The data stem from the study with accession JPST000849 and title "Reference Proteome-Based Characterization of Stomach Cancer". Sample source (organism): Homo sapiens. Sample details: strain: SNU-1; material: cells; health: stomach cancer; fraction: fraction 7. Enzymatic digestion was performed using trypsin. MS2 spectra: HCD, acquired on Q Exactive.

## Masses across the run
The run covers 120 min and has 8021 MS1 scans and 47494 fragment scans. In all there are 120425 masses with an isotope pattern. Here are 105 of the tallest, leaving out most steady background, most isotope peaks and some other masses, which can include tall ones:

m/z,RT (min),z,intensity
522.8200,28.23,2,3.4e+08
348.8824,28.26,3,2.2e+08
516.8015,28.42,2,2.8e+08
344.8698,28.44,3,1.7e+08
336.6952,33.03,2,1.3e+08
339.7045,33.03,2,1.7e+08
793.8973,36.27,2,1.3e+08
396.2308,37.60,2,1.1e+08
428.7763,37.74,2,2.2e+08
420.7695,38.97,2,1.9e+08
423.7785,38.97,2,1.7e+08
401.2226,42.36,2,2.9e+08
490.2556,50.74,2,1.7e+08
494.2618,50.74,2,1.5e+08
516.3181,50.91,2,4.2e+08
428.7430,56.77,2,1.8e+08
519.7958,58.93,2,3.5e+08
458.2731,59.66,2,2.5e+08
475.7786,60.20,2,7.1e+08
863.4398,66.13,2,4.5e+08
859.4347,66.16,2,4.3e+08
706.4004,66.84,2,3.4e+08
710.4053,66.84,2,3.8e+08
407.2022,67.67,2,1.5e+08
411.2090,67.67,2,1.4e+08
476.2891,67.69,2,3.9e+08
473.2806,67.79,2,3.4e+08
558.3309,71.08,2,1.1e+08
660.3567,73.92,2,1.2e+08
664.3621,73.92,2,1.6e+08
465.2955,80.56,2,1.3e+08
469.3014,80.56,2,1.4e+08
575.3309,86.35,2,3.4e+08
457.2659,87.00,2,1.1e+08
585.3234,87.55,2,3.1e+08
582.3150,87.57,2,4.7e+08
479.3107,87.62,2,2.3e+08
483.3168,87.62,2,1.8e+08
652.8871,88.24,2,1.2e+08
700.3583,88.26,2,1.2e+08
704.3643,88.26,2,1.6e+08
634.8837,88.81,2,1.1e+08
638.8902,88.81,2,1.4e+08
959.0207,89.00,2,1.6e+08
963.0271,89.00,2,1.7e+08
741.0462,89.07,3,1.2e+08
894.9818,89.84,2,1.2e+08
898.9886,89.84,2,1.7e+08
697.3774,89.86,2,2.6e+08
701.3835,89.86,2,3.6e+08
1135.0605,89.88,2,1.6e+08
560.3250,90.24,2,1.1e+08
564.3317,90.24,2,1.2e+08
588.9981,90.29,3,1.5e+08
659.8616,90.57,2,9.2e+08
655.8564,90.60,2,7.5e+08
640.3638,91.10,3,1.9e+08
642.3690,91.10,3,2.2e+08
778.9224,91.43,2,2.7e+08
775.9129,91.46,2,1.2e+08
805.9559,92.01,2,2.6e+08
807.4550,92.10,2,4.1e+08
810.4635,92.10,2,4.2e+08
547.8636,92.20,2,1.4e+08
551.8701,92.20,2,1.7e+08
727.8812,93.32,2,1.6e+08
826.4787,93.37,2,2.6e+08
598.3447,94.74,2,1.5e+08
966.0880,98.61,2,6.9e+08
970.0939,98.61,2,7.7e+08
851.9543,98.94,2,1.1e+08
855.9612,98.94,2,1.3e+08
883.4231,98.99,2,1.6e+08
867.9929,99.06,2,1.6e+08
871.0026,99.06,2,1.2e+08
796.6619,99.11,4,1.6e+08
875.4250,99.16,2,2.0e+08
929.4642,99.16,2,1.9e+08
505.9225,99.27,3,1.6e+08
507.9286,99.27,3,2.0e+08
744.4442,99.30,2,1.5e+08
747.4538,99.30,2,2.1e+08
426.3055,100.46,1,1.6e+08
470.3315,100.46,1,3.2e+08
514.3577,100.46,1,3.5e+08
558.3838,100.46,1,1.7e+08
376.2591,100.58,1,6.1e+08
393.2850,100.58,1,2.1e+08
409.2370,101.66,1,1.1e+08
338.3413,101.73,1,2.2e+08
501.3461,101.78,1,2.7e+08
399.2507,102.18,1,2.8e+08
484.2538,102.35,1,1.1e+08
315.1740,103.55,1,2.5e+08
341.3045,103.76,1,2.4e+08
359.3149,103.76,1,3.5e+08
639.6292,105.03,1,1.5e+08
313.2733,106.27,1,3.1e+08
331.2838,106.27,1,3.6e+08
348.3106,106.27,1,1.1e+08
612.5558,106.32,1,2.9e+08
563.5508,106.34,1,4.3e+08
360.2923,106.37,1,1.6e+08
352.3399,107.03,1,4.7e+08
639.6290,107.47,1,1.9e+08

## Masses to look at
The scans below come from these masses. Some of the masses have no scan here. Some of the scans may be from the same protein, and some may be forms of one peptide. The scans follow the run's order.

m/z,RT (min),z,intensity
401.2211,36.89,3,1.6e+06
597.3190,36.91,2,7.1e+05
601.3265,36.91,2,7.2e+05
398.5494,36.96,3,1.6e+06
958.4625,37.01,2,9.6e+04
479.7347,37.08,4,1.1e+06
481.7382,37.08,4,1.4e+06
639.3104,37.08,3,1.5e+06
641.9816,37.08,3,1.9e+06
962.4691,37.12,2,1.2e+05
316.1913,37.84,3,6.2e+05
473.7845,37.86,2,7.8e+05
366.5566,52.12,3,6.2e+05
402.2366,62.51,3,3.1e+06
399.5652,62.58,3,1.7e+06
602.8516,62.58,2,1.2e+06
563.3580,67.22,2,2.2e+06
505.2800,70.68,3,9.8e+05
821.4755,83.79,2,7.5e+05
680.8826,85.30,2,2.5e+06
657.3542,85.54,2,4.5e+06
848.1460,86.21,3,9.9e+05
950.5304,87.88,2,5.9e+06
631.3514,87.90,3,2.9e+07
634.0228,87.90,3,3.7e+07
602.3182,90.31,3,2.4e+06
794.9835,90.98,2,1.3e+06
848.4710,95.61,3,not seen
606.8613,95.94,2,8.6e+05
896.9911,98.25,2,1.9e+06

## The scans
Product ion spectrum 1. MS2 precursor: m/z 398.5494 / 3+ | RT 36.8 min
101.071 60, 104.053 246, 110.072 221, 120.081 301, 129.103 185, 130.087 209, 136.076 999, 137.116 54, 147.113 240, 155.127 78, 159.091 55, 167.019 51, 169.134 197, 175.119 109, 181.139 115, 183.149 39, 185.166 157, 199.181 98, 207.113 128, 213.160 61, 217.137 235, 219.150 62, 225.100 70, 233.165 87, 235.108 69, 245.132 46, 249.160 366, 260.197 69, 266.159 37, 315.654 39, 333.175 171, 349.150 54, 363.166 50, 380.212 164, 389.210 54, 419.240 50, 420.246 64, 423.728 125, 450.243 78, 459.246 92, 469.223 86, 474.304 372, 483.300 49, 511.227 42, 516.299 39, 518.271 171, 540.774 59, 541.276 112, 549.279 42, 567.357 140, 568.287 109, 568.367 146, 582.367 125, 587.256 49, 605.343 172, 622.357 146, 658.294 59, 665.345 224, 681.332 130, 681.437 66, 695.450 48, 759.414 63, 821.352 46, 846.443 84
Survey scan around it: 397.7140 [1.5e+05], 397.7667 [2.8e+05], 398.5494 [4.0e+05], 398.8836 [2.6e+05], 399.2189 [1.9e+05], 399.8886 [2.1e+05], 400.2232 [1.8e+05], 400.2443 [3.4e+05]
Possible peptides:
- LYASHSQFIK 0.99
Annotation: {"y1": 147.113, "y2": 260.197, "y5": 622.357, "y6": 759.414, "y6^2+": 380.212, "y7": 846.443, "y7^2+": 423.728, "y8^2+": 459.246, "y9^2+": 540.774, "y1-H2O": 129.103, "y1-NH3": 130.087, "y8-H2O^2+": 450.243, "a2": 249.160, "internal SQF": 363.166, "Imm-Q": 101.071, "Imm-H": 110.072, "Imm-F": 120.081, "Imm-Y": 136.076}

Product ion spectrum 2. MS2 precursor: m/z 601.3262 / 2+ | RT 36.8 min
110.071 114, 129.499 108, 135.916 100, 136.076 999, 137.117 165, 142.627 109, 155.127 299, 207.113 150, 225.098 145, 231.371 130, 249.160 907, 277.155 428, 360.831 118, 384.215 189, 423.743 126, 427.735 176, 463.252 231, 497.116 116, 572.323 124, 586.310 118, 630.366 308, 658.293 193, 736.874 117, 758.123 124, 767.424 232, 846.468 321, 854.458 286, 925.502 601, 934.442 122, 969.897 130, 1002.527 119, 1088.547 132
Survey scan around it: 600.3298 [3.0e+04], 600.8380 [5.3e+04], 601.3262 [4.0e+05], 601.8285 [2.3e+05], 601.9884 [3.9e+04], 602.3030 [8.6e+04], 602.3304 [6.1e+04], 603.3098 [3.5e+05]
Compared with scan 1, the neutral mass is about 8.01 Da heavier. Moved by the same mass, divided by the ion's charge: scan 1's y1 to 155.127, y5 to 630.366, y6 to 767.424, y6^2+ to 384.215, y7 to 854.458.
Possible peptides:
- LYASHSQFIK[Label:13C(6)15N(2)] 0.99
Annotation: {"y1": 155.127, "y5": 630.366, "y6": 767.424, "y6^2+": 384.215, "y7": 854.458, "y7^2+": 427.735, "y8": 925.502, "y8^2+": 463.252, "y9": 1088.547, "b2": 277.155, "b8": 934.442, "y1-H2O": 137.117, "a2": 249.160, "internal SH": 225.098, "Imm-H": 110.071, "Imm-Y": 136.076}

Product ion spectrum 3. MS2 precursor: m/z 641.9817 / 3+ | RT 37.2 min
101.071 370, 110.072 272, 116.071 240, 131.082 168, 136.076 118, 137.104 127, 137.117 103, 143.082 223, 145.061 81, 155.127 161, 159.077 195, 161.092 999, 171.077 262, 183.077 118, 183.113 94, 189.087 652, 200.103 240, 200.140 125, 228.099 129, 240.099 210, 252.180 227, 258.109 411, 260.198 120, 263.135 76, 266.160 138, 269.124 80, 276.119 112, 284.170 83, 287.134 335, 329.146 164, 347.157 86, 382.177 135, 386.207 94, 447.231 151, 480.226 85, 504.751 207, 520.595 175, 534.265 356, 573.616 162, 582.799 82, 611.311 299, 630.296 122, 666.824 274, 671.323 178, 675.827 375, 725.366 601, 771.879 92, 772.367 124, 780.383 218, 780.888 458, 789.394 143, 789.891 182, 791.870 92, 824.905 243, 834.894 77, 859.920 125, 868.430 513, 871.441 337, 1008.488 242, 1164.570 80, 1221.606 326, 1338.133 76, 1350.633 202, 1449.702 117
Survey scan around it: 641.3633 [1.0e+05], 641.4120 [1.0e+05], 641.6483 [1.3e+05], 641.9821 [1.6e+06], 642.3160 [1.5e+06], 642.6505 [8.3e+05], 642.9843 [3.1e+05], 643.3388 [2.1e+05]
Possible peptides:
- TSSAQVEGGVHSLHSYEK[Label:13C(6)15N(2)] 0.99
Annotation: {"y1": 155.127, "y2": 284.170, "y3": 447.231, "y4": 534.265, "y5": 671.323, "y7": 871.441, "y8": 1008.488, "y8^2+": 504.751, "y10^2+": 582.799, "y11": 1221.606, "y11^2+": 611.311, "y12": 1350.633, "y12^2+": 675.827, "y13": 1449.702, "y13^2+": 725.366, "y14^2+": 789.394, "y15^2+": 824.905, "y16^2+": 868.430, "b2": 189.087, "b3": 276.119, "b4": 347.157, "y1-H2O": 137.117, "y2-H2O": 266.160, "y12-H2O^2+": 666.824, "y14-H2O^2+": 780.383, "y14-NH3^2+": 780.888, "y16-NH3^2+": 859.920, "b2-H2O": 171.077, "b3-H2O": 258.109, "b4-H2O": 329.146, "a2": 161.092, "internal SA-CO": 131.082, "internal SA": 159.077, "internal AQ": 200.103, "internal SAQ-H2O": 269.124, "internal SAQ": 287.134, "internal SAQV": 386.207, "Imm-Q": 101.071, "Imm-H": 110.072, "Imm-Y": 136.076, "y14^2+ iso1": 789.891}

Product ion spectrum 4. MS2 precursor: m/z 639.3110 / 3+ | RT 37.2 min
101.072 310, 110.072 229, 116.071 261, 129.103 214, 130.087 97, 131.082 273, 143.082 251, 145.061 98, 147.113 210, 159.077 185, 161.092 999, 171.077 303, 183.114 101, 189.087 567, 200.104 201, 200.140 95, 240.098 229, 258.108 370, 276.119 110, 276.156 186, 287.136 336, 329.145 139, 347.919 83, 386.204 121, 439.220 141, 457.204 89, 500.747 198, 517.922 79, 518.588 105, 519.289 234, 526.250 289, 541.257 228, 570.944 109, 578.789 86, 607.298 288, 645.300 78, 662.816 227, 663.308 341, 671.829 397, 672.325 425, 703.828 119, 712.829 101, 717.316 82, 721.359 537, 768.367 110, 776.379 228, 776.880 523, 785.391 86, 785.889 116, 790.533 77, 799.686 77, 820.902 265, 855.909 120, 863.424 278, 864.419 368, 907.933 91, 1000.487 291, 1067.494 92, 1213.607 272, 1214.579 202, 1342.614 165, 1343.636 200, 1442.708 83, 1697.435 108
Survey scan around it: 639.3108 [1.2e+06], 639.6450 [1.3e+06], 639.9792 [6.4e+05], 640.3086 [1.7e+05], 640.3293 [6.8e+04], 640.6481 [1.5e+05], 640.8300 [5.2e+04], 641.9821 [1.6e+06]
Against scan 3, the neutral mass is about 8.01 Da lighter. Recurring here: that scan's b2 and b3. Moved by the same mass: that scan's y1 to 147.113, y2 to 276.156, y3 to 439.220, y4 to 526.250, y5 to 663.308.
Possible peptides:
- TSSAQVEGGVHSLHSYEK 0.99
Annotation: {"y1": 147.113, "y2": 276.156, "y3": 439.220, "y4": 526.250, "y5": 663.308, "y6": 776.379, "y7": 863.424, "y8": 1000.487, "y8^2+": 500.747, "y10^2+": 578.789, "y11": 1213.607, "y11^2+": 607.298, "y12": 1342.614, "y12^2+": 671.829, "y13^2+": 721.359, "y14^2+": 785.391, "y16^2+": 864.419, "y17^2+": 907.933, "b2": 189.087, "b3": 276.119, "b16^2+": 820.902, "y1-H2O": 129.103, "y1-NH3": 130.087, "y5-H2O": 645.300, "y12-H2O^2+": 662.816, "y14-NH3^2+": 776.880, "y16-NH3^2+": 855.909, "b2-H2O": 171.077, "b3-H2O": 258.108, "b4-H2O": 329.145, "b5-H2O": 457.204, "a2": 161.092, "internal SA-CO": 131.082, "internal SA": 159.077, "internal AQ": 200.104, "internal SAQ": 287.136, "internal SAQV": 386.204, "Imm-Q": 101.072, "Imm-H": 110.072, "y12^2+ iso1": 672.325, "y14^2+ iso1": 785.889}

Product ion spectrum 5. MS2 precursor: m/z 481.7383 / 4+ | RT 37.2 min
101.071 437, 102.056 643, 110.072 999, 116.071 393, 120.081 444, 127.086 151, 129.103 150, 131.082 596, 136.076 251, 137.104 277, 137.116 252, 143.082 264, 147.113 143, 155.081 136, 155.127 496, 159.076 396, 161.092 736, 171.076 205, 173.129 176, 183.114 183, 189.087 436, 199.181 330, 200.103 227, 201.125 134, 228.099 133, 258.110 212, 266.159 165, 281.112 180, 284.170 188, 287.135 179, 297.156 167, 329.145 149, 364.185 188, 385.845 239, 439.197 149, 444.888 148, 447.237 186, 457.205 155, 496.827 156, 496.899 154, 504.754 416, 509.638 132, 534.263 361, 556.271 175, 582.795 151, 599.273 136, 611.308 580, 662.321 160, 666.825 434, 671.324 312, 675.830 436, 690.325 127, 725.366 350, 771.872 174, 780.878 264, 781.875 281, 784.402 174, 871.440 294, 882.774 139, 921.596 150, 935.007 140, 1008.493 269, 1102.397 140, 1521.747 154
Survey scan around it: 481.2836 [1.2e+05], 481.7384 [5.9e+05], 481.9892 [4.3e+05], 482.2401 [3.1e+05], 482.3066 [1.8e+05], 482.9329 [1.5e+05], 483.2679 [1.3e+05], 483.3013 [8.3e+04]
Same neutral mass as scan 3, at another charge and at about the same time. The peaks in common include scan 3's y5, y7, y8, y8^2+, y10^2+, y11^2+, y12^2+ and y13^2+.
Possible peptides:
- TSSAQVEGGVHSLHSYEK[Label:13C(6)15N(2)] 0.99
Annotation: {"y1": 155.127, "y2": 284.170, "y3": 447.237, "y4": 534.263, "y5": 671.324, "y6": 784.402, "y7": 871.440, "y8": 1008.493, "y8^2+": 504.754, "y10^2+": 582.795, "y11^2+": 611.308, "y12^2+": 675.830, "y13^2+": 725.366, "b2": 189.087, "y1-H2O": 137.116, "y2-H2O": 266.159, "y12-H2O^2+": 666.825, "y14-NH3^2+": 780.878, "b2-H2O": 171.076, "b3-H2O": 258.110, "b4-H2O": 329.145, "b5-H2O": 457.205, "b6-H2O": 556.271, "a2": 161.092, "internal SA-CO": 131.082, "internal SA": 159.076, "internal SL-CO": 173.129, "internal SL-H2O": 183.114, "internal AQ": 200.103, "internal SL": 201.125, "internal SAQ": 287.135, "Imm-Q": 101.071, "Imm-E": 102.056, "Imm-H": 110.072, "Imm-Y": 136.076}

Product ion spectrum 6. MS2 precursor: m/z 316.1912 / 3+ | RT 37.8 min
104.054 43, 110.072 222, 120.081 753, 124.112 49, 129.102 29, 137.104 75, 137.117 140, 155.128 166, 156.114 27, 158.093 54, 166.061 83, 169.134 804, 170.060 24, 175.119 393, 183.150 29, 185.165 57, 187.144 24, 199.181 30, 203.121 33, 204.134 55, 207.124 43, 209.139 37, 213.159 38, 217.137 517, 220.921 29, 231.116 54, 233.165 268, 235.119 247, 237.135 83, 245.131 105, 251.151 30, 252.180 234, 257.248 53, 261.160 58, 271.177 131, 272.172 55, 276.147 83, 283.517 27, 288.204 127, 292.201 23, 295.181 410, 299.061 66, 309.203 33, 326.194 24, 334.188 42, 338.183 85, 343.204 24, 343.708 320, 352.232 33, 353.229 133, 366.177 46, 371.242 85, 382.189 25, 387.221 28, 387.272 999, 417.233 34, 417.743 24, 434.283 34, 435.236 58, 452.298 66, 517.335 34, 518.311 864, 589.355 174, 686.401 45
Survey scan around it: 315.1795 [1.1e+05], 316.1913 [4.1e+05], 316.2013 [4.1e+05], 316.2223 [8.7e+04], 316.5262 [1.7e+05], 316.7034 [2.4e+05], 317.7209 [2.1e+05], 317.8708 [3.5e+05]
Possible peptides:
- LFPHVTPK[Label:13C(6)15N(2)] 0.99
Annotation: {"y1": 155.128, "y2": 252.180, "y3": 353.229, "y4": 452.298, "y5": 589.355, "y5^2+": 295.181, "y6^2+": 343.708, "b2": 261.160, "y1-H2O": 137.117, "y4-H2O": 434.283, "a2": 233.165, "internal PHV": 334.188, "internal HVT": 338.183, "internal FPH": 382.189, "internal PHVT": 435.236, "Imm-H": 110.072, "Imm-F": 120.081}

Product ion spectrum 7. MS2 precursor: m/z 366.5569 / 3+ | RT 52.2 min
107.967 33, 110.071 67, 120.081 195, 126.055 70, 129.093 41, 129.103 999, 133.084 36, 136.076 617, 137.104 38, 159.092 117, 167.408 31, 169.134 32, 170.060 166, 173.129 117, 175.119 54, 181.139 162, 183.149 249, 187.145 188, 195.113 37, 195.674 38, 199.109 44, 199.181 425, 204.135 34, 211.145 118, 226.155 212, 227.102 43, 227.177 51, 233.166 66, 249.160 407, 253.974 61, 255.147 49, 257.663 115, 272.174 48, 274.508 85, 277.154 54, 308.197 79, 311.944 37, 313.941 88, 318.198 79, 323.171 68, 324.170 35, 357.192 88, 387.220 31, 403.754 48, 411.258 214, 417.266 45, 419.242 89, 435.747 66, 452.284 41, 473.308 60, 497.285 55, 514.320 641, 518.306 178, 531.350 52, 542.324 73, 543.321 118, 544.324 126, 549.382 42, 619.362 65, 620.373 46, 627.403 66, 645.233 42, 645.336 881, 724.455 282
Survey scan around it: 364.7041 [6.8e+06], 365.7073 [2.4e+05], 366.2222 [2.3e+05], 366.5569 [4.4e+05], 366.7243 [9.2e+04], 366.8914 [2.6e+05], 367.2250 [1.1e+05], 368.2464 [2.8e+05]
Possible peptides:
- YIPPIPVHR[Label:13C(6)] 0.99
Annotation: {"y1": 181.139, "y2": 318.198, "y3": 417.266, "y4": 514.320, "y4^2+": 257.663, "y5": 627.403, "y6": 724.455, "y7^2+": 411.258, "y7^3+": 274.508, "b2": 277.154, "a2": 249.160, "internal IPP": 308.197, "internal PIPVH": 544.324, "Imm-H": 110.071, "Imm-Y": 136.076}

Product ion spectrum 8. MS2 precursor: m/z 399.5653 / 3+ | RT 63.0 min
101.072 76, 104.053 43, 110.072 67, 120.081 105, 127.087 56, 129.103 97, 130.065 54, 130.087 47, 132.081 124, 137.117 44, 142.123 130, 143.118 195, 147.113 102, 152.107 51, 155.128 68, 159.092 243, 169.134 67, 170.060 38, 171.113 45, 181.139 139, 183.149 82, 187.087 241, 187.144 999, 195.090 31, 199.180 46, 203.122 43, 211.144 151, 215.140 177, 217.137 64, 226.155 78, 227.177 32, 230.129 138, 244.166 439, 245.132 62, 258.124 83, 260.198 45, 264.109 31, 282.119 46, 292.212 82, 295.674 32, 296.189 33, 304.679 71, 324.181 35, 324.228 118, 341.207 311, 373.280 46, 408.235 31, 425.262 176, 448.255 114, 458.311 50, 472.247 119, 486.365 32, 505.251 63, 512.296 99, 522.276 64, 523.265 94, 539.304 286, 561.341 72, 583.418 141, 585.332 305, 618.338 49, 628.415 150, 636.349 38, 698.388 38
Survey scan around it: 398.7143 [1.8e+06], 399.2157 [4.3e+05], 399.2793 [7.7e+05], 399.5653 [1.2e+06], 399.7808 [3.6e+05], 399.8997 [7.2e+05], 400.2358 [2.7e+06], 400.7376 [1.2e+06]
Possible peptides:
- LQHGSILGFPK 0.99
Annotation: {"y1": 147.113, "y2": 244.166, "y4": 448.255, "y5": 561.341, "b5": 523.265, "b6": 636.349, "y1-H2O": 129.103, "y1-NH3": 130.087, "y2-H2O": 226.155, "b5-H2O": 505.251, "b6-H2O": 618.338, "Imm-Q": 101.072, "Imm-H": 110.072, "Imm-F": 120.081}

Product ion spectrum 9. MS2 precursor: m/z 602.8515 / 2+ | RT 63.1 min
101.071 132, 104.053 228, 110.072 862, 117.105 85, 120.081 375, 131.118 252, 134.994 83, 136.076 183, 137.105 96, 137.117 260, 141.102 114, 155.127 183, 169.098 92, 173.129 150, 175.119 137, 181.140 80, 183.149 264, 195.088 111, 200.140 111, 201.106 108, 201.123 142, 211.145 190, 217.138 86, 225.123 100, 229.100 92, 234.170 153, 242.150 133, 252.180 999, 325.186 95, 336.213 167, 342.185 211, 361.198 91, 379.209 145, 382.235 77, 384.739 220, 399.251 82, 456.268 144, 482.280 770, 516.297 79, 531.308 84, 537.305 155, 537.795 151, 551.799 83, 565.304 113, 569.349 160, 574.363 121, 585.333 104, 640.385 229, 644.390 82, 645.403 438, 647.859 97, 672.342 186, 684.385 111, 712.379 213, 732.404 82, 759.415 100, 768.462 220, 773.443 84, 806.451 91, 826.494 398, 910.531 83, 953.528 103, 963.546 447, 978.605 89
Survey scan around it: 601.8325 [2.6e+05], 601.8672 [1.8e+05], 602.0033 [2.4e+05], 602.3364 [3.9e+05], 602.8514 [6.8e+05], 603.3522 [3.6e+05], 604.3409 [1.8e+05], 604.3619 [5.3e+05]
Against scan 8, this peptide measures about 8.01 Da heavier. Moved by the same mass: scan 8's y1 to 155.127, y2 to 252.180, y4 to 456.268, y5 to 569.349.
Possible peptides:
- LQHGSILGFPK[Label:13C(6)15N(2)] 0.99
Annotation: {"y1": 155.127, "y2": 252.180, "y3": 399.251, "y4": 456.268, "y5": 569.349, "y8": 826.494, "y9": 963.546, "y9^2+": 482.280, "b2": 242.150, "b3": 379.209, "b8": 806.451, "b9": 953.528, "y1-H2O": 137.117, "y2-H2O": 234.170, "y10-H2O^2+": 537.305, "y10-NH3^2+": 537.795, "b2-NH3": 225.123, "b3-H2O": 361.198, "b7-NH3": 732.404, "internal SI-CO": 173.129, "internal HG": 195.088, "internal SI": 201.123, "Imm-Q": 101.071, "Imm-H": 110.072, "Imm-F": 120.081}

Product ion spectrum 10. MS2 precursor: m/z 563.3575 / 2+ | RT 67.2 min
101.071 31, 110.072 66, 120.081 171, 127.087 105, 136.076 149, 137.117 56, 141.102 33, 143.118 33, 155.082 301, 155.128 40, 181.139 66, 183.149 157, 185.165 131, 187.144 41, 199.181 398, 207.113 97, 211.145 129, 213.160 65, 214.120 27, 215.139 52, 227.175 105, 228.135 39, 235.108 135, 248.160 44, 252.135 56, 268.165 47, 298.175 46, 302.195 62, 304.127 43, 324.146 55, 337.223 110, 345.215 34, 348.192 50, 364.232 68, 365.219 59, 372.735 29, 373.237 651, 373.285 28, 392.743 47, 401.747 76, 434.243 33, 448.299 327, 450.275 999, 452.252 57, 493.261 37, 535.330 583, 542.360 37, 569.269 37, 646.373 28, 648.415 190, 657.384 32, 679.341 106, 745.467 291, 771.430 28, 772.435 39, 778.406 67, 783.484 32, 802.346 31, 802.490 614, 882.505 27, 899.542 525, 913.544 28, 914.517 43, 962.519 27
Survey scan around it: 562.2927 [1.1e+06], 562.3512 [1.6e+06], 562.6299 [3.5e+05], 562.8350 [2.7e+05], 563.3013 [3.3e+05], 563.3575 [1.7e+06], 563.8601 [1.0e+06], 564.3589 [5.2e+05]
Possible peptides:
- LIPGPLSPVAR[Label:13C(6)] 0.99
Annotation: {"y1": 181.139, "y4": 448.299, "y5": 535.330, "y5^2+": 268.165, "y6": 648.415, "y7": 745.467, "y7^2+": 373.237, "y8": 802.490, "y8^2+": 401.747, "y9": 899.542, "y9^2+": 450.275, "b2": 227.175, "y7-H2O^2+": 364.232, "y8-H2O^2+": 392.743, "a2": 199.181, "internal PG-CO": 127.087, "internal PG": 155.082, "internal IP-CO": 183.149, "internal IP": 211.145, "internal PGP": 252.135, "internal PLS": 298.175, "internal IPGP": 365.219, "internal PGPLS": 452.252}

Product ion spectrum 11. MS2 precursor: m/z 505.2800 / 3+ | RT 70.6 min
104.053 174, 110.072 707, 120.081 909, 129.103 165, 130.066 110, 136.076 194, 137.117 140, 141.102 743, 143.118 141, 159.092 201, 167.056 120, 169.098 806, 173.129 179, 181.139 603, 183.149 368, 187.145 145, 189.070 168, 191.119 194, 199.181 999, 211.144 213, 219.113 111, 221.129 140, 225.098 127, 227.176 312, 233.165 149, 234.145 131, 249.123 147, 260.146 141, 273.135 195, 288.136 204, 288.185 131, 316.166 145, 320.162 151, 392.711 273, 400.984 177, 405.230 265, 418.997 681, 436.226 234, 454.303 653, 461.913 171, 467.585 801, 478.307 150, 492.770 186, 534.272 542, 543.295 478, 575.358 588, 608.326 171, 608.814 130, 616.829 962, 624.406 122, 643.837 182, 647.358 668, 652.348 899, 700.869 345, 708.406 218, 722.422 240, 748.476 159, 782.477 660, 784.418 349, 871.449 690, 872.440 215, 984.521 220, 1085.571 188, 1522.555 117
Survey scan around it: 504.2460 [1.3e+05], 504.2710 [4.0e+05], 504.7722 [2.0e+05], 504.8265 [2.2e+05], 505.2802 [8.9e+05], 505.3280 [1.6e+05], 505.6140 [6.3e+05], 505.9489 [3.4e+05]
Possible peptides:
- LPAFTLSHLESHR[Label:13C(6)] 0.99
Annotation: {"y1": 181.139, "y3": 405.230, "y4": 534.272, "y5": 647.358, "y6": 784.418, "y6^2+": 392.711, "y7": 871.449, "y7^2+": 436.226, "y8": 984.521, "y8^2+": 492.770, "y9": 1085.571, "y9^2+": 543.295, "y10^2+": 616.829, "y11^2+": 652.348, "y12^2+": 700.869, "y12^3+": 467.585, "b2": 211.144, "y11-NH3^2+": 643.837, "a2": 183.149, "internal PA-CO": 141.102, "internal PA": 169.098, "internal AF-CO": 191.119, "internal AF": 219.113, "internal FT-CO": 221.129, "internal SH": 225.098, "internal FT": 249.123, "internal PAF": 316.166, "internal AFT": 320.162, "Imm-H": 110.072, "Imm-F": 120.081}

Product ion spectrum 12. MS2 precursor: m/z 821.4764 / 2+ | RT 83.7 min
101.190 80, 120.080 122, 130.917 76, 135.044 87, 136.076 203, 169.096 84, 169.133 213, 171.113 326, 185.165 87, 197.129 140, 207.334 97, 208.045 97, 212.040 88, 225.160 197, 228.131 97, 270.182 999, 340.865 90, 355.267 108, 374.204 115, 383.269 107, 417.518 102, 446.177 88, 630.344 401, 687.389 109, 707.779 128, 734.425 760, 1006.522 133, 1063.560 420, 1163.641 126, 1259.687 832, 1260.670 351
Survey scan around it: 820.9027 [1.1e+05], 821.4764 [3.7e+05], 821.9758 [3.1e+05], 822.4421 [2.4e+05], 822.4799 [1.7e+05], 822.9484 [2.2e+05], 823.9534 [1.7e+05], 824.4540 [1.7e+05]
Possible peptides:
- GLVLPVGGGSAPGPLQSK[Label:13C(6)15N(2)] 0.90
Annotation: {"y7": 734.425, "y11": 1006.522, "y12": 1063.560, "y14": 1259.687, "y14^2+": 630.344, "b2": 171.113, "b3": 270.182, "b4": 383.269, "a4": 355.267, "internal AP": 169.096, "internal PV-CO": 169.133, "internal PV": 197.129}

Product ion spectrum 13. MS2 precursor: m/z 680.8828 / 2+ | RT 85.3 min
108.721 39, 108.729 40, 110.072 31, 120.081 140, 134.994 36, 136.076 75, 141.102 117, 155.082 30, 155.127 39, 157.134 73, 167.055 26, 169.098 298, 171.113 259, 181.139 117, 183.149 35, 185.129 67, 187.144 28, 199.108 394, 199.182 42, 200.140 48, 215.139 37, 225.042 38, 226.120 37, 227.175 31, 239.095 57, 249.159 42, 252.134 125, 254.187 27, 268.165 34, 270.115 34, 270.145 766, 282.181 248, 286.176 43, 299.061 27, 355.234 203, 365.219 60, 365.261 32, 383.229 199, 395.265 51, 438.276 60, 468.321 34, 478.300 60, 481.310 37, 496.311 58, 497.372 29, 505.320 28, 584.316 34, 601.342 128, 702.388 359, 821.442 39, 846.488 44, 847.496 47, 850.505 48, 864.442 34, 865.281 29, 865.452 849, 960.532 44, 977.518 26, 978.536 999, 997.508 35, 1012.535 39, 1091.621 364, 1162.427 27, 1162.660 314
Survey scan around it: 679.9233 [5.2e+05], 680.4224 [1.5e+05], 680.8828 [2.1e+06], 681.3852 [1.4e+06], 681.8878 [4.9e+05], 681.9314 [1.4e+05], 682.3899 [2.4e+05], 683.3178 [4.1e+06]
Possible peptides:
- TPAILYTYSGLR[Label:13C(6)] 0.99
Annotation: {"y1": 181.139, "y4": 438.276, "y5": 601.342, "y6": 702.388, "y7": 865.452, "y8": 978.536, "y9": 1091.621, "y10": 1162.660, "b2": 199.108, "b3": 270.145, "b4": 383.229, "b5": 496.311, "y5-NH3": 584.316, "y8-H2O": 960.532, "b3-H2O": 252.134, "b4-H2O": 365.219, "b5-H2O": 478.300, "a2": 171.113, "a4": 355.234, "a5": 468.321, "internal PA-CO": 141.102, "internal AI-CO": 157.134, "internal PA": 169.098, "internal AI": 185.129, "internal IL-CO": 199.182, "internal IL": 227.175, "internal PAI": 282.181, "internal PAIL": 395.265, "Imm-Y": 136.076}

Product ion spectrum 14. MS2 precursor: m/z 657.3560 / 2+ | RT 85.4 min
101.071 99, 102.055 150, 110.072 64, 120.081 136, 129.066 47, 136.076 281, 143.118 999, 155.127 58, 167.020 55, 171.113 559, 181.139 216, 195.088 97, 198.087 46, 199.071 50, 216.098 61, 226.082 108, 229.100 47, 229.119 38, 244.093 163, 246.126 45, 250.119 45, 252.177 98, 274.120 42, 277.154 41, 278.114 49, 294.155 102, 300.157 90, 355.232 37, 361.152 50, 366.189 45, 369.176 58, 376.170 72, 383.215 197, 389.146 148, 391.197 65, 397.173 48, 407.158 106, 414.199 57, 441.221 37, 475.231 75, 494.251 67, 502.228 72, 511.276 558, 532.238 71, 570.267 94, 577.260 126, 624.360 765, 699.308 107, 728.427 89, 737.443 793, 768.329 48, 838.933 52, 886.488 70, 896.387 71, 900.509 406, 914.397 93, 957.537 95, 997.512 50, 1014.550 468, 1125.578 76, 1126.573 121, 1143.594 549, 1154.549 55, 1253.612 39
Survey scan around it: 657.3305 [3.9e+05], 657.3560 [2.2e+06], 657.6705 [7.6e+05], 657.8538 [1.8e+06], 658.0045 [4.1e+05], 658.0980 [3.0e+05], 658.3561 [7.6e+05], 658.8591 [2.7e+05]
Possible peptides:
- AVENYLIQMAR[Label:13C(6)] 0.99
Annotation: {"y1": 181.139, "y2": 252.177, "y3": 383.215, "y4": 511.276, "y5": 624.360, "y6": 737.443, "y7": 900.509, "y8": 1014.550, "y9": 1143.594, "b2": 171.113, "b3": 300.157, "b4": 414.199, "b5": 577.260, "y3-NH3": 366.189, "y4-NH3": 494.251, "y9-H2O": 1125.578, "y9-NH3": 1126.573, "b4-NH3": 397.173, "a2": 143.118, "internal EN-CO": 216.098, "internal EN-H2O": 226.082, "internal VE": 229.119, "internal EN": 244.093, "internal NY-CO": 250.119, "internal YL": 277.154, "internal NY": 278.114, "internal LIQ": 355.232, "internal ENY-H2O": 389.146, "internal NYL": 391.197, "internal ENY": 407.158, "Imm-Q": 101.071, "Imm-E": 102.055, "Imm-Y": 136.076}

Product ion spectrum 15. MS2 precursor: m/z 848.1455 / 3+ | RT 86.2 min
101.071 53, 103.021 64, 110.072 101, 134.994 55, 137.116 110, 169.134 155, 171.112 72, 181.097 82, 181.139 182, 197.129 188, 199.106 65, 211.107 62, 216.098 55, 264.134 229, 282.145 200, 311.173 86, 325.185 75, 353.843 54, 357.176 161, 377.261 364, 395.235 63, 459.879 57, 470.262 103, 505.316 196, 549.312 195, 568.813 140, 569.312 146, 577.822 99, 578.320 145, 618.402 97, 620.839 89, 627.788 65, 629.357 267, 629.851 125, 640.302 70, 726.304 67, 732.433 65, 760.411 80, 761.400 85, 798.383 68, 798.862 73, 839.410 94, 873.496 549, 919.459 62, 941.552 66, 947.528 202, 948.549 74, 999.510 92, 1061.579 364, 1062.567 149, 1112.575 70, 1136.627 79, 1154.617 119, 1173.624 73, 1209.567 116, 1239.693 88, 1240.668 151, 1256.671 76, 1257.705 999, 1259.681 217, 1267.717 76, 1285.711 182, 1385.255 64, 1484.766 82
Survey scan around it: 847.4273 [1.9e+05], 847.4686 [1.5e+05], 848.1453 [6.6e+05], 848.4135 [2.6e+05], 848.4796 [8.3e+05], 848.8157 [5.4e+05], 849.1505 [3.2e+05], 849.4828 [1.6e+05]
Possible peptides:
- LAIHNPNLPTTLPVNSQNIQPVR[Label:13C(6)] 0.99
Annotation: {"y1": 181.139, "y3": 377.261, "y4": 505.316, "y5": 618.402, "y6": 732.433, "y8": 947.528, "y9": 1061.579, "y11": 1257.705, "y11^2+": 629.357, "b5": 549.312, "b7": 760.411, "b8": 873.496, "b12": 1285.711, "y11-H2O": 1239.693, "y11-NH3": 1240.668, "y11-NH3^2+": 620.839, "b11-H2O": 1154.617, "b11-H2O^2+": 577.822, "b11-NH3^2+": 578.320, "b12-H2O": 1267.717, "internal PV-CO": 169.134, "internal PT-CO": 171.112, "internal PT-H2O": 181.097, "internal PV": 197.129, "internal PT": 199.106, "internal SQ": 216.098, "internal PVN": 311.173, "internal PNL": 325.185, "internal PVNSQN": 640.302, "Imm-Q": 101.071, "Imm-H": 110.072}

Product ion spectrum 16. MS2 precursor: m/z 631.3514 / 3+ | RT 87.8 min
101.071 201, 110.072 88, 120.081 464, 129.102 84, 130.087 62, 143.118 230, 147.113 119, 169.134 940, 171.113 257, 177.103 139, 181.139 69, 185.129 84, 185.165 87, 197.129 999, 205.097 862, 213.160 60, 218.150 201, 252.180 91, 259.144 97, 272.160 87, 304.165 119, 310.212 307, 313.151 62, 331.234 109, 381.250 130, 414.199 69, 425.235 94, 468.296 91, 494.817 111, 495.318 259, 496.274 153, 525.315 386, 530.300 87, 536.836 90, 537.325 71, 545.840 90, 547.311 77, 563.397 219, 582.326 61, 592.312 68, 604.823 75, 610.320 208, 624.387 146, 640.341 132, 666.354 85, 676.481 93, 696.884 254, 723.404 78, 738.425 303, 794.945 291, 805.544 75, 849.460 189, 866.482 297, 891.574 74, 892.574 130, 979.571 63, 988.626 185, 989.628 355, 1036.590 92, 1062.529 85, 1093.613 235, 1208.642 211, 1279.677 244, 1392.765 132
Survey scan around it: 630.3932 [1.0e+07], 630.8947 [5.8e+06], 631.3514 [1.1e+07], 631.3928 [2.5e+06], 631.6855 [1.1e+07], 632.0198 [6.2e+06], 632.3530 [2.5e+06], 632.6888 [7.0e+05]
Possible peptides:
- FGVPVIADGGIQNVGHIAK 0.99
Annotation: {"y1": 147.113, "y2": 218.150, "y3": 331.234, "y4": 468.296, "y5": 525.315, "y6": 624.387, "y7": 738.425, "y8": 866.482, "y9": 979.571, "y10": 1036.590, "y11": 1093.613, "y11^2+": 547.311, "y12": 1208.642, "y12^2+": 604.823, "y13": 1279.677, "y13^2+": 640.341, "y14": 1392.765, "y14^2+": 696.884, "y16^2+": 794.945, "y16^3+": 530.300, "y18^3+": 582.326, "b2": 205.097, "b3": 304.165, "y1-H2O": 129.102, "y1-NH3": 130.087, "y8-NH3": 849.460, "y8-NH3^2+": 425.235, "a2": 177.103, "internal GI-CO": 143.118, "internal VP-CO": 169.134, "internal GI": 171.113, "internal IA": 185.129, "internal VI-CO": 185.165, "internal VP": 197.129, "internal VI": 213.160, "internal PVI": 310.212, "internal PVIA": 381.250, "internal PVIAD": 496.274, "Imm-Q": 101.071, "Imm-H": 110.072, "Imm-F": 120.081}

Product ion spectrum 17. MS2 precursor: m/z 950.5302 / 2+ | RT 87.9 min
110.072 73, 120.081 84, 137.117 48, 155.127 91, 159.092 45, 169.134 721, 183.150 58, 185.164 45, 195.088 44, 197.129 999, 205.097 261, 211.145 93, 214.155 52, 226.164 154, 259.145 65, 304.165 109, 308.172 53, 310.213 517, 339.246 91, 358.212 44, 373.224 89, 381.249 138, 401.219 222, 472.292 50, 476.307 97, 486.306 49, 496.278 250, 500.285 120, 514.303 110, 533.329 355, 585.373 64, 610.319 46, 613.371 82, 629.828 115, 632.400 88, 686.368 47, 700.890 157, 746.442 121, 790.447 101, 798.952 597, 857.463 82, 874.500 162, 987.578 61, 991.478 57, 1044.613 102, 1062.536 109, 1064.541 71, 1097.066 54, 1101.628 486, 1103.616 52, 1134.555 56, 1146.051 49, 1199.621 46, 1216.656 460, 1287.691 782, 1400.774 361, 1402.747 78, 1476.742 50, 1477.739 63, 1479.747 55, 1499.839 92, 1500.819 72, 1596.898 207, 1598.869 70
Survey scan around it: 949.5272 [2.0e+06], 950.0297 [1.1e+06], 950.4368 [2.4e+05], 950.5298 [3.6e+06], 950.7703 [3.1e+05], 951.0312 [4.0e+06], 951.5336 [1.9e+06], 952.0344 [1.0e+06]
Against scan 16, the neutral mass is about 8.01 Da heavier. The peaks in common include that scan's b2 and b3. Moved by the same mass: that scan's y1 to 155.127, y2 to 226.164, y3 to 339.246, y4 to 476.307, y5 to 533.329.
Possible peptides:
- FGVPVIADGGIQNVGHIAK[Label:13C(6)15N(2)] 0.99
Annotation: {"y1": 155.127, "y2": 226.164, "y3": 339.246, "y4": 476.307, "y5": 533.329, "y6": 632.400, "y7": 746.442, "y8": 874.500, "y9": 987.578, "y10": 1044.613, "y11": 1101.628, "y12": 1216.656, "y13": 1287.691, "y14": 1400.774, "y14^2+": 700.890, "y15": 1499.839, "y16": 1596.898, "y16^2+": 798.952, "b2": 205.097, "b3": 304.165, "b4": 401.219, "b5": 500.285, "b6": 613.371, "y1-H2O": 137.117, "y12-NH3": 1199.621, "a4": 373.224, "a5": 472.292, "a6": 585.373, "internal VP-CO": 169.134, "internal GH": 195.088, "internal VP": 197.129, "internal GHI": 308.172, "internal PVI": 310.213, "internal PVIA": 381.249, "internal PVIAD": 496.278, "Imm-H": 110.072, "Imm-F": 120.081}

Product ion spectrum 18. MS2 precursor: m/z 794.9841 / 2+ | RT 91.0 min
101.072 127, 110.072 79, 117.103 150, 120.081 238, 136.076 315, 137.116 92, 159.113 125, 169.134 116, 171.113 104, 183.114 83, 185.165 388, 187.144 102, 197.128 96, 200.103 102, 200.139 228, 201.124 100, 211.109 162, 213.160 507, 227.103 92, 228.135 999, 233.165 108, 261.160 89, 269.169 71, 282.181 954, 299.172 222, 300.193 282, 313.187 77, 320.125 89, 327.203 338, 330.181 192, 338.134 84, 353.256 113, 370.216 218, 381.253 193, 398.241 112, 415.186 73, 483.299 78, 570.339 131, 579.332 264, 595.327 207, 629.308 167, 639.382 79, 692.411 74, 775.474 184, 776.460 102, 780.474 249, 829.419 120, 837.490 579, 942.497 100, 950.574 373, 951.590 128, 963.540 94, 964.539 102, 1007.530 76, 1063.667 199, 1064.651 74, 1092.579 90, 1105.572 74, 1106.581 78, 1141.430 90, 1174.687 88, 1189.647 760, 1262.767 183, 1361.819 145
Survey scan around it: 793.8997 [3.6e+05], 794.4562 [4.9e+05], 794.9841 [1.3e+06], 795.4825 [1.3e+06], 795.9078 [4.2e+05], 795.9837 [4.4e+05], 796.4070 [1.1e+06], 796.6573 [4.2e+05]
Possible peptides:
- VQVAQILGPLSITNK[Label:13C(6)15N(2)] 0.99
Annotation: {"y2": 269.169, "y3": 370.216, "y4": 483.299, "y5": 570.339, "y7": 780.474, "y8": 837.490, "y9": 950.574, "y10": 1063.667, "y12": 1262.767, "y13": 1361.819, "b2": 228.135, "b3": 327.203, "b4": 398.241, "b6": 639.382, "y1-H2O": 137.116, "y11-NH3": 1174.687, "b2-NH3": 211.109, "a2": 200.139, "internal QVA": 299.172, "internal AQI": 313.187, "Imm-Q": 101.072}

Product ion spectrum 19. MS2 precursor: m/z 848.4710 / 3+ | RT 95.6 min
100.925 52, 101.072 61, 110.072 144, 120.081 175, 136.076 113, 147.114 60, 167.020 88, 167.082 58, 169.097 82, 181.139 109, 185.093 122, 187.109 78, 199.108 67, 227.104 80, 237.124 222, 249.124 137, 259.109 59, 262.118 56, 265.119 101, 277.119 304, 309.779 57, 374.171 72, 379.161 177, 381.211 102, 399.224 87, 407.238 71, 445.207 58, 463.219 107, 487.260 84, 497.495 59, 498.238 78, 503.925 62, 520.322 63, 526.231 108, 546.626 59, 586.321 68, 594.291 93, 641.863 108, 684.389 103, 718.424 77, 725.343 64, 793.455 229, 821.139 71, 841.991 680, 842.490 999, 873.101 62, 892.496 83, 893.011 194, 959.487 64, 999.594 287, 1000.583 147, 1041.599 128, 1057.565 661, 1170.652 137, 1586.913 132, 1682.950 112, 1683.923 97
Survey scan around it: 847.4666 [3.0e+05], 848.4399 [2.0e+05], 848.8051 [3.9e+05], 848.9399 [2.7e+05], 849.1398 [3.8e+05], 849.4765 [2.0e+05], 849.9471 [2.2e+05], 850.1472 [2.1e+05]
Possible peptides:
- EFVSPSLTPPPAIAHPALPTIPER[Label:13C(6)] 0.90
Annotation: {"y1": 181.139, "y3": 407.238, "y4": 520.322, "y6": 718.424, "y9": 999.594, "y15^2+": 793.455, "y16": 1682.950, "y16^2+": 841.991, "y17^2+": 892.496, "b2": 277.119, "b4": 463.219, "b2-H2O": 259.109, "b4-H2O": 445.207, "a2": 249.124, "internal PSLT": 399.224, "Imm-H": 110.072, "Imm-F": 120.081, "y16^2+ iso1": 842.490}

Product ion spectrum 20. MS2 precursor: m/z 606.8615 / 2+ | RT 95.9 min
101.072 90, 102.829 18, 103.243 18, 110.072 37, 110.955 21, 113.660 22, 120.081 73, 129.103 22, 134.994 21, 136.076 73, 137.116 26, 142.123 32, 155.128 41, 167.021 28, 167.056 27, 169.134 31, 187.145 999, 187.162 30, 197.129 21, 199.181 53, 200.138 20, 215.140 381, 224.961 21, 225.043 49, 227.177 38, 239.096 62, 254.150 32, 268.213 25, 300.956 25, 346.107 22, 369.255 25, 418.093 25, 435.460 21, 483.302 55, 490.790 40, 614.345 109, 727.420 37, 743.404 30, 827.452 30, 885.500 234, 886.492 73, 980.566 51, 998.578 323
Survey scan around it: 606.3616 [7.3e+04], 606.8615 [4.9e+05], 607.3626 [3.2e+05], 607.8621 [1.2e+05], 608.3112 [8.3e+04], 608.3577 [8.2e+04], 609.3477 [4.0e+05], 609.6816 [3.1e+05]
Possible peptides:
- TILGTIMNTIK[Label:13C(6)15N(2)] 0.99
Annotation: {"y1": 155.128, "y2": 268.213, "y3": 369.255, "y4": 483.302, "y5": 614.345, "y6": 727.420, "y8": 885.500, "y9": 998.578, "b2": 215.140, "y1-H2O": 137.116, "y9-H2O": 980.566, "y9-H2O^2+": 490.790, "b2-H2O": 197.129, "a2": 187.145, "internal IL-CO": 199.181, "internal IL": 227.177}

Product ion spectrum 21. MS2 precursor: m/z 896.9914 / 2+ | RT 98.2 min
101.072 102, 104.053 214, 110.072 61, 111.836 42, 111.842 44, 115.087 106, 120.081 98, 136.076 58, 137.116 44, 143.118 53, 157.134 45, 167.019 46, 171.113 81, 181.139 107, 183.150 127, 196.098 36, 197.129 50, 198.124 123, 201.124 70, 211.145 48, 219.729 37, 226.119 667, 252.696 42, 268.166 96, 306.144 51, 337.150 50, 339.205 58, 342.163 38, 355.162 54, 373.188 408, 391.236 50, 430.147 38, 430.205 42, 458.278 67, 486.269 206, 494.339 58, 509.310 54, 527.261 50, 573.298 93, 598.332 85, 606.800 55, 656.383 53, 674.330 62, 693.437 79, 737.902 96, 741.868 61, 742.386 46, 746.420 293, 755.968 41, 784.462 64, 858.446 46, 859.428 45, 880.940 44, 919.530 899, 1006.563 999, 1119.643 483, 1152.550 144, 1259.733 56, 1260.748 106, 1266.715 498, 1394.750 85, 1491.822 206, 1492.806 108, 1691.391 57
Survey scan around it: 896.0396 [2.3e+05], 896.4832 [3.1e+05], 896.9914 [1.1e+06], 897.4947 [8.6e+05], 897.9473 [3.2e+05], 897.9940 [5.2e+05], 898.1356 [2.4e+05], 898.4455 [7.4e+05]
Possible peptides:
- LGMPQFLSPEAQSLLR[Label:13C(6)] 0.99
Annotation: {"y1": 181.139, "y4": 494.339, "y6": 693.437, "y8": 919.530, "y9": 1006.563, "y10": 1119.643, "y11": 1266.715, "y12": 1394.750, "y13": 1491.822, "y13^2+": 746.420, "b2": 171.113, "b5": 527.261, "b6": 674.330, "y13-NH3^2+": 737.902, "a2": 143.118, "internal PQ-CO": 198.124, "internal LS": 201.124, "internal PQ": 226.119, "internal PQF": 373.188, "internal PQFL": 486.269, "Imm-Q": 101.072, "Imm-M": 104.053, "Imm-F": 120.081}

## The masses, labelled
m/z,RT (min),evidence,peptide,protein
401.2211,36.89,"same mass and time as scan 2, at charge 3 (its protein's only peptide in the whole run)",LYASHSQFIK[Label:13C(6)15N(2)],NUDT9 (rests on one peptide)
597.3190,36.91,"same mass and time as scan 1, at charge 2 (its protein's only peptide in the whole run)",LYASHSQFIK,NUDT9 (rests on one peptide)
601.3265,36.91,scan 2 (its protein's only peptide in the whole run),LYASHSQFIK[Label:13C(6)15N(2)],NUDT9 (rests on one peptide)
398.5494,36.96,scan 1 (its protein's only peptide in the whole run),LYASHSQFIK,NUDT9 (rests on one peptide)
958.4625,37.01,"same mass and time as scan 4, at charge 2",TSSAQVEGGVHSLHSYEK,IMPDH2
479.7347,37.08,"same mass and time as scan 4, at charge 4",TSSAQVEGGVHSLHSYEK,IMPDH2
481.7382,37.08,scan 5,TSSAQVEGGVHSLHSYEK[Label:13C(6)15N(2)],IMPDH2
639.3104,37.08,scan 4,TSSAQVEGGVHSLHSYEK,IMPDH2
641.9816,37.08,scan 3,TSSAQVEGGVHSLHSYEK[Label:13C(6)15N(2)],IMPDH2
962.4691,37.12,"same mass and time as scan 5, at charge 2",TSSAQVEGGVHSLHSYEK[Label:13C(6)15N(2)],IMPDH2
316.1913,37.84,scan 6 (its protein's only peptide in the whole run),LFPHVTPK[Label:13C(6)15N(2)],CERT1 (rests on one peptide)
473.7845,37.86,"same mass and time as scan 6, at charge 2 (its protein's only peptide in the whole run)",LFPHVTPK[Label:13C(6)15N(2)],CERT1 (rests on one peptide)
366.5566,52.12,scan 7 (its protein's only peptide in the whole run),YIPPIPVHR[Label:13C(6)],GTF3C1 (rests on one peptide)
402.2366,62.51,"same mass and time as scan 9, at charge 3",LQHGSILGFPK[Label:13C(6)15N(2)],GLUD2 (or a close relative)
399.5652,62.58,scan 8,LQHGSILGFPK,GLUD2 (or a close relative)
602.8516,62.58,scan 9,LQHGSILGFPK[Label:13C(6)15N(2)],GLUD2 (or a close relative)
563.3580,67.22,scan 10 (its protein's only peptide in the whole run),LIPGPLSPVAR[Label:13C(6)],PRRC2A (rests on one peptide)
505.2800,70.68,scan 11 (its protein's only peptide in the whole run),LPAFTLSHLESHR[Label:13C(6)],NCLN (rests on one peptide)
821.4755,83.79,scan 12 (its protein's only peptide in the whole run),GLVLPVGGGSAPGPLQSK[Label:13C(6)15N(2)],MED25 (rests on one peptide)
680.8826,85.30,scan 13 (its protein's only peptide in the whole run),TPAILYTYSGLR[Label:13C(6)],CPSF7 (rests on one peptide)
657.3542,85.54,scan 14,AVENYLIQMAR[Label:13C(6)],PDCD5
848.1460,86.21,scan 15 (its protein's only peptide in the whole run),LAIHNPNLPTTLPVNSQNIQPVR[Label:13C(6)],KLF5 (rests on one peptide)
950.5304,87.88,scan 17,FGVPVIADGGIQNVGHIAK[Label:13C(6)15N(2)],IMPDH2
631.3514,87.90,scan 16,FGVPVIADGGIQNVGHIAK,IMPDH2
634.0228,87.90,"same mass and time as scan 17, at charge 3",FGVPVIADGGIQNVGHIAK[Label:13C(6)15N(2)],IMPDH2
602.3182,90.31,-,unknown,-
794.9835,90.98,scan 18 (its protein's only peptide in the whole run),VQVAQILGPLSITNK[Label:13C(6)15N(2)],UBAC2 (rests on one peptide)
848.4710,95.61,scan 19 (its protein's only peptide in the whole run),EFVSPSLTPPPAIAHPALPTIPER[Label:13C(6)],URI1 (rests on one peptide)
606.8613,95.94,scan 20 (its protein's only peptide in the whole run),TILGTIMNTIK[Label:13C(6)15N(2)],FKBP15 (rests on one peptide)
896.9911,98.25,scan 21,LGMPQFLSPEAQSLLR[Label:13C(6)],RPS6KA3

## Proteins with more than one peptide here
- Scans 3, 4, 5, 16 and 17: 2 peptides of Inosine-5'-monophosphate dehydrogenase 2 (IMPDH2, P12268). These scans cover residues 357-375 and 494-511 of its 514 residues.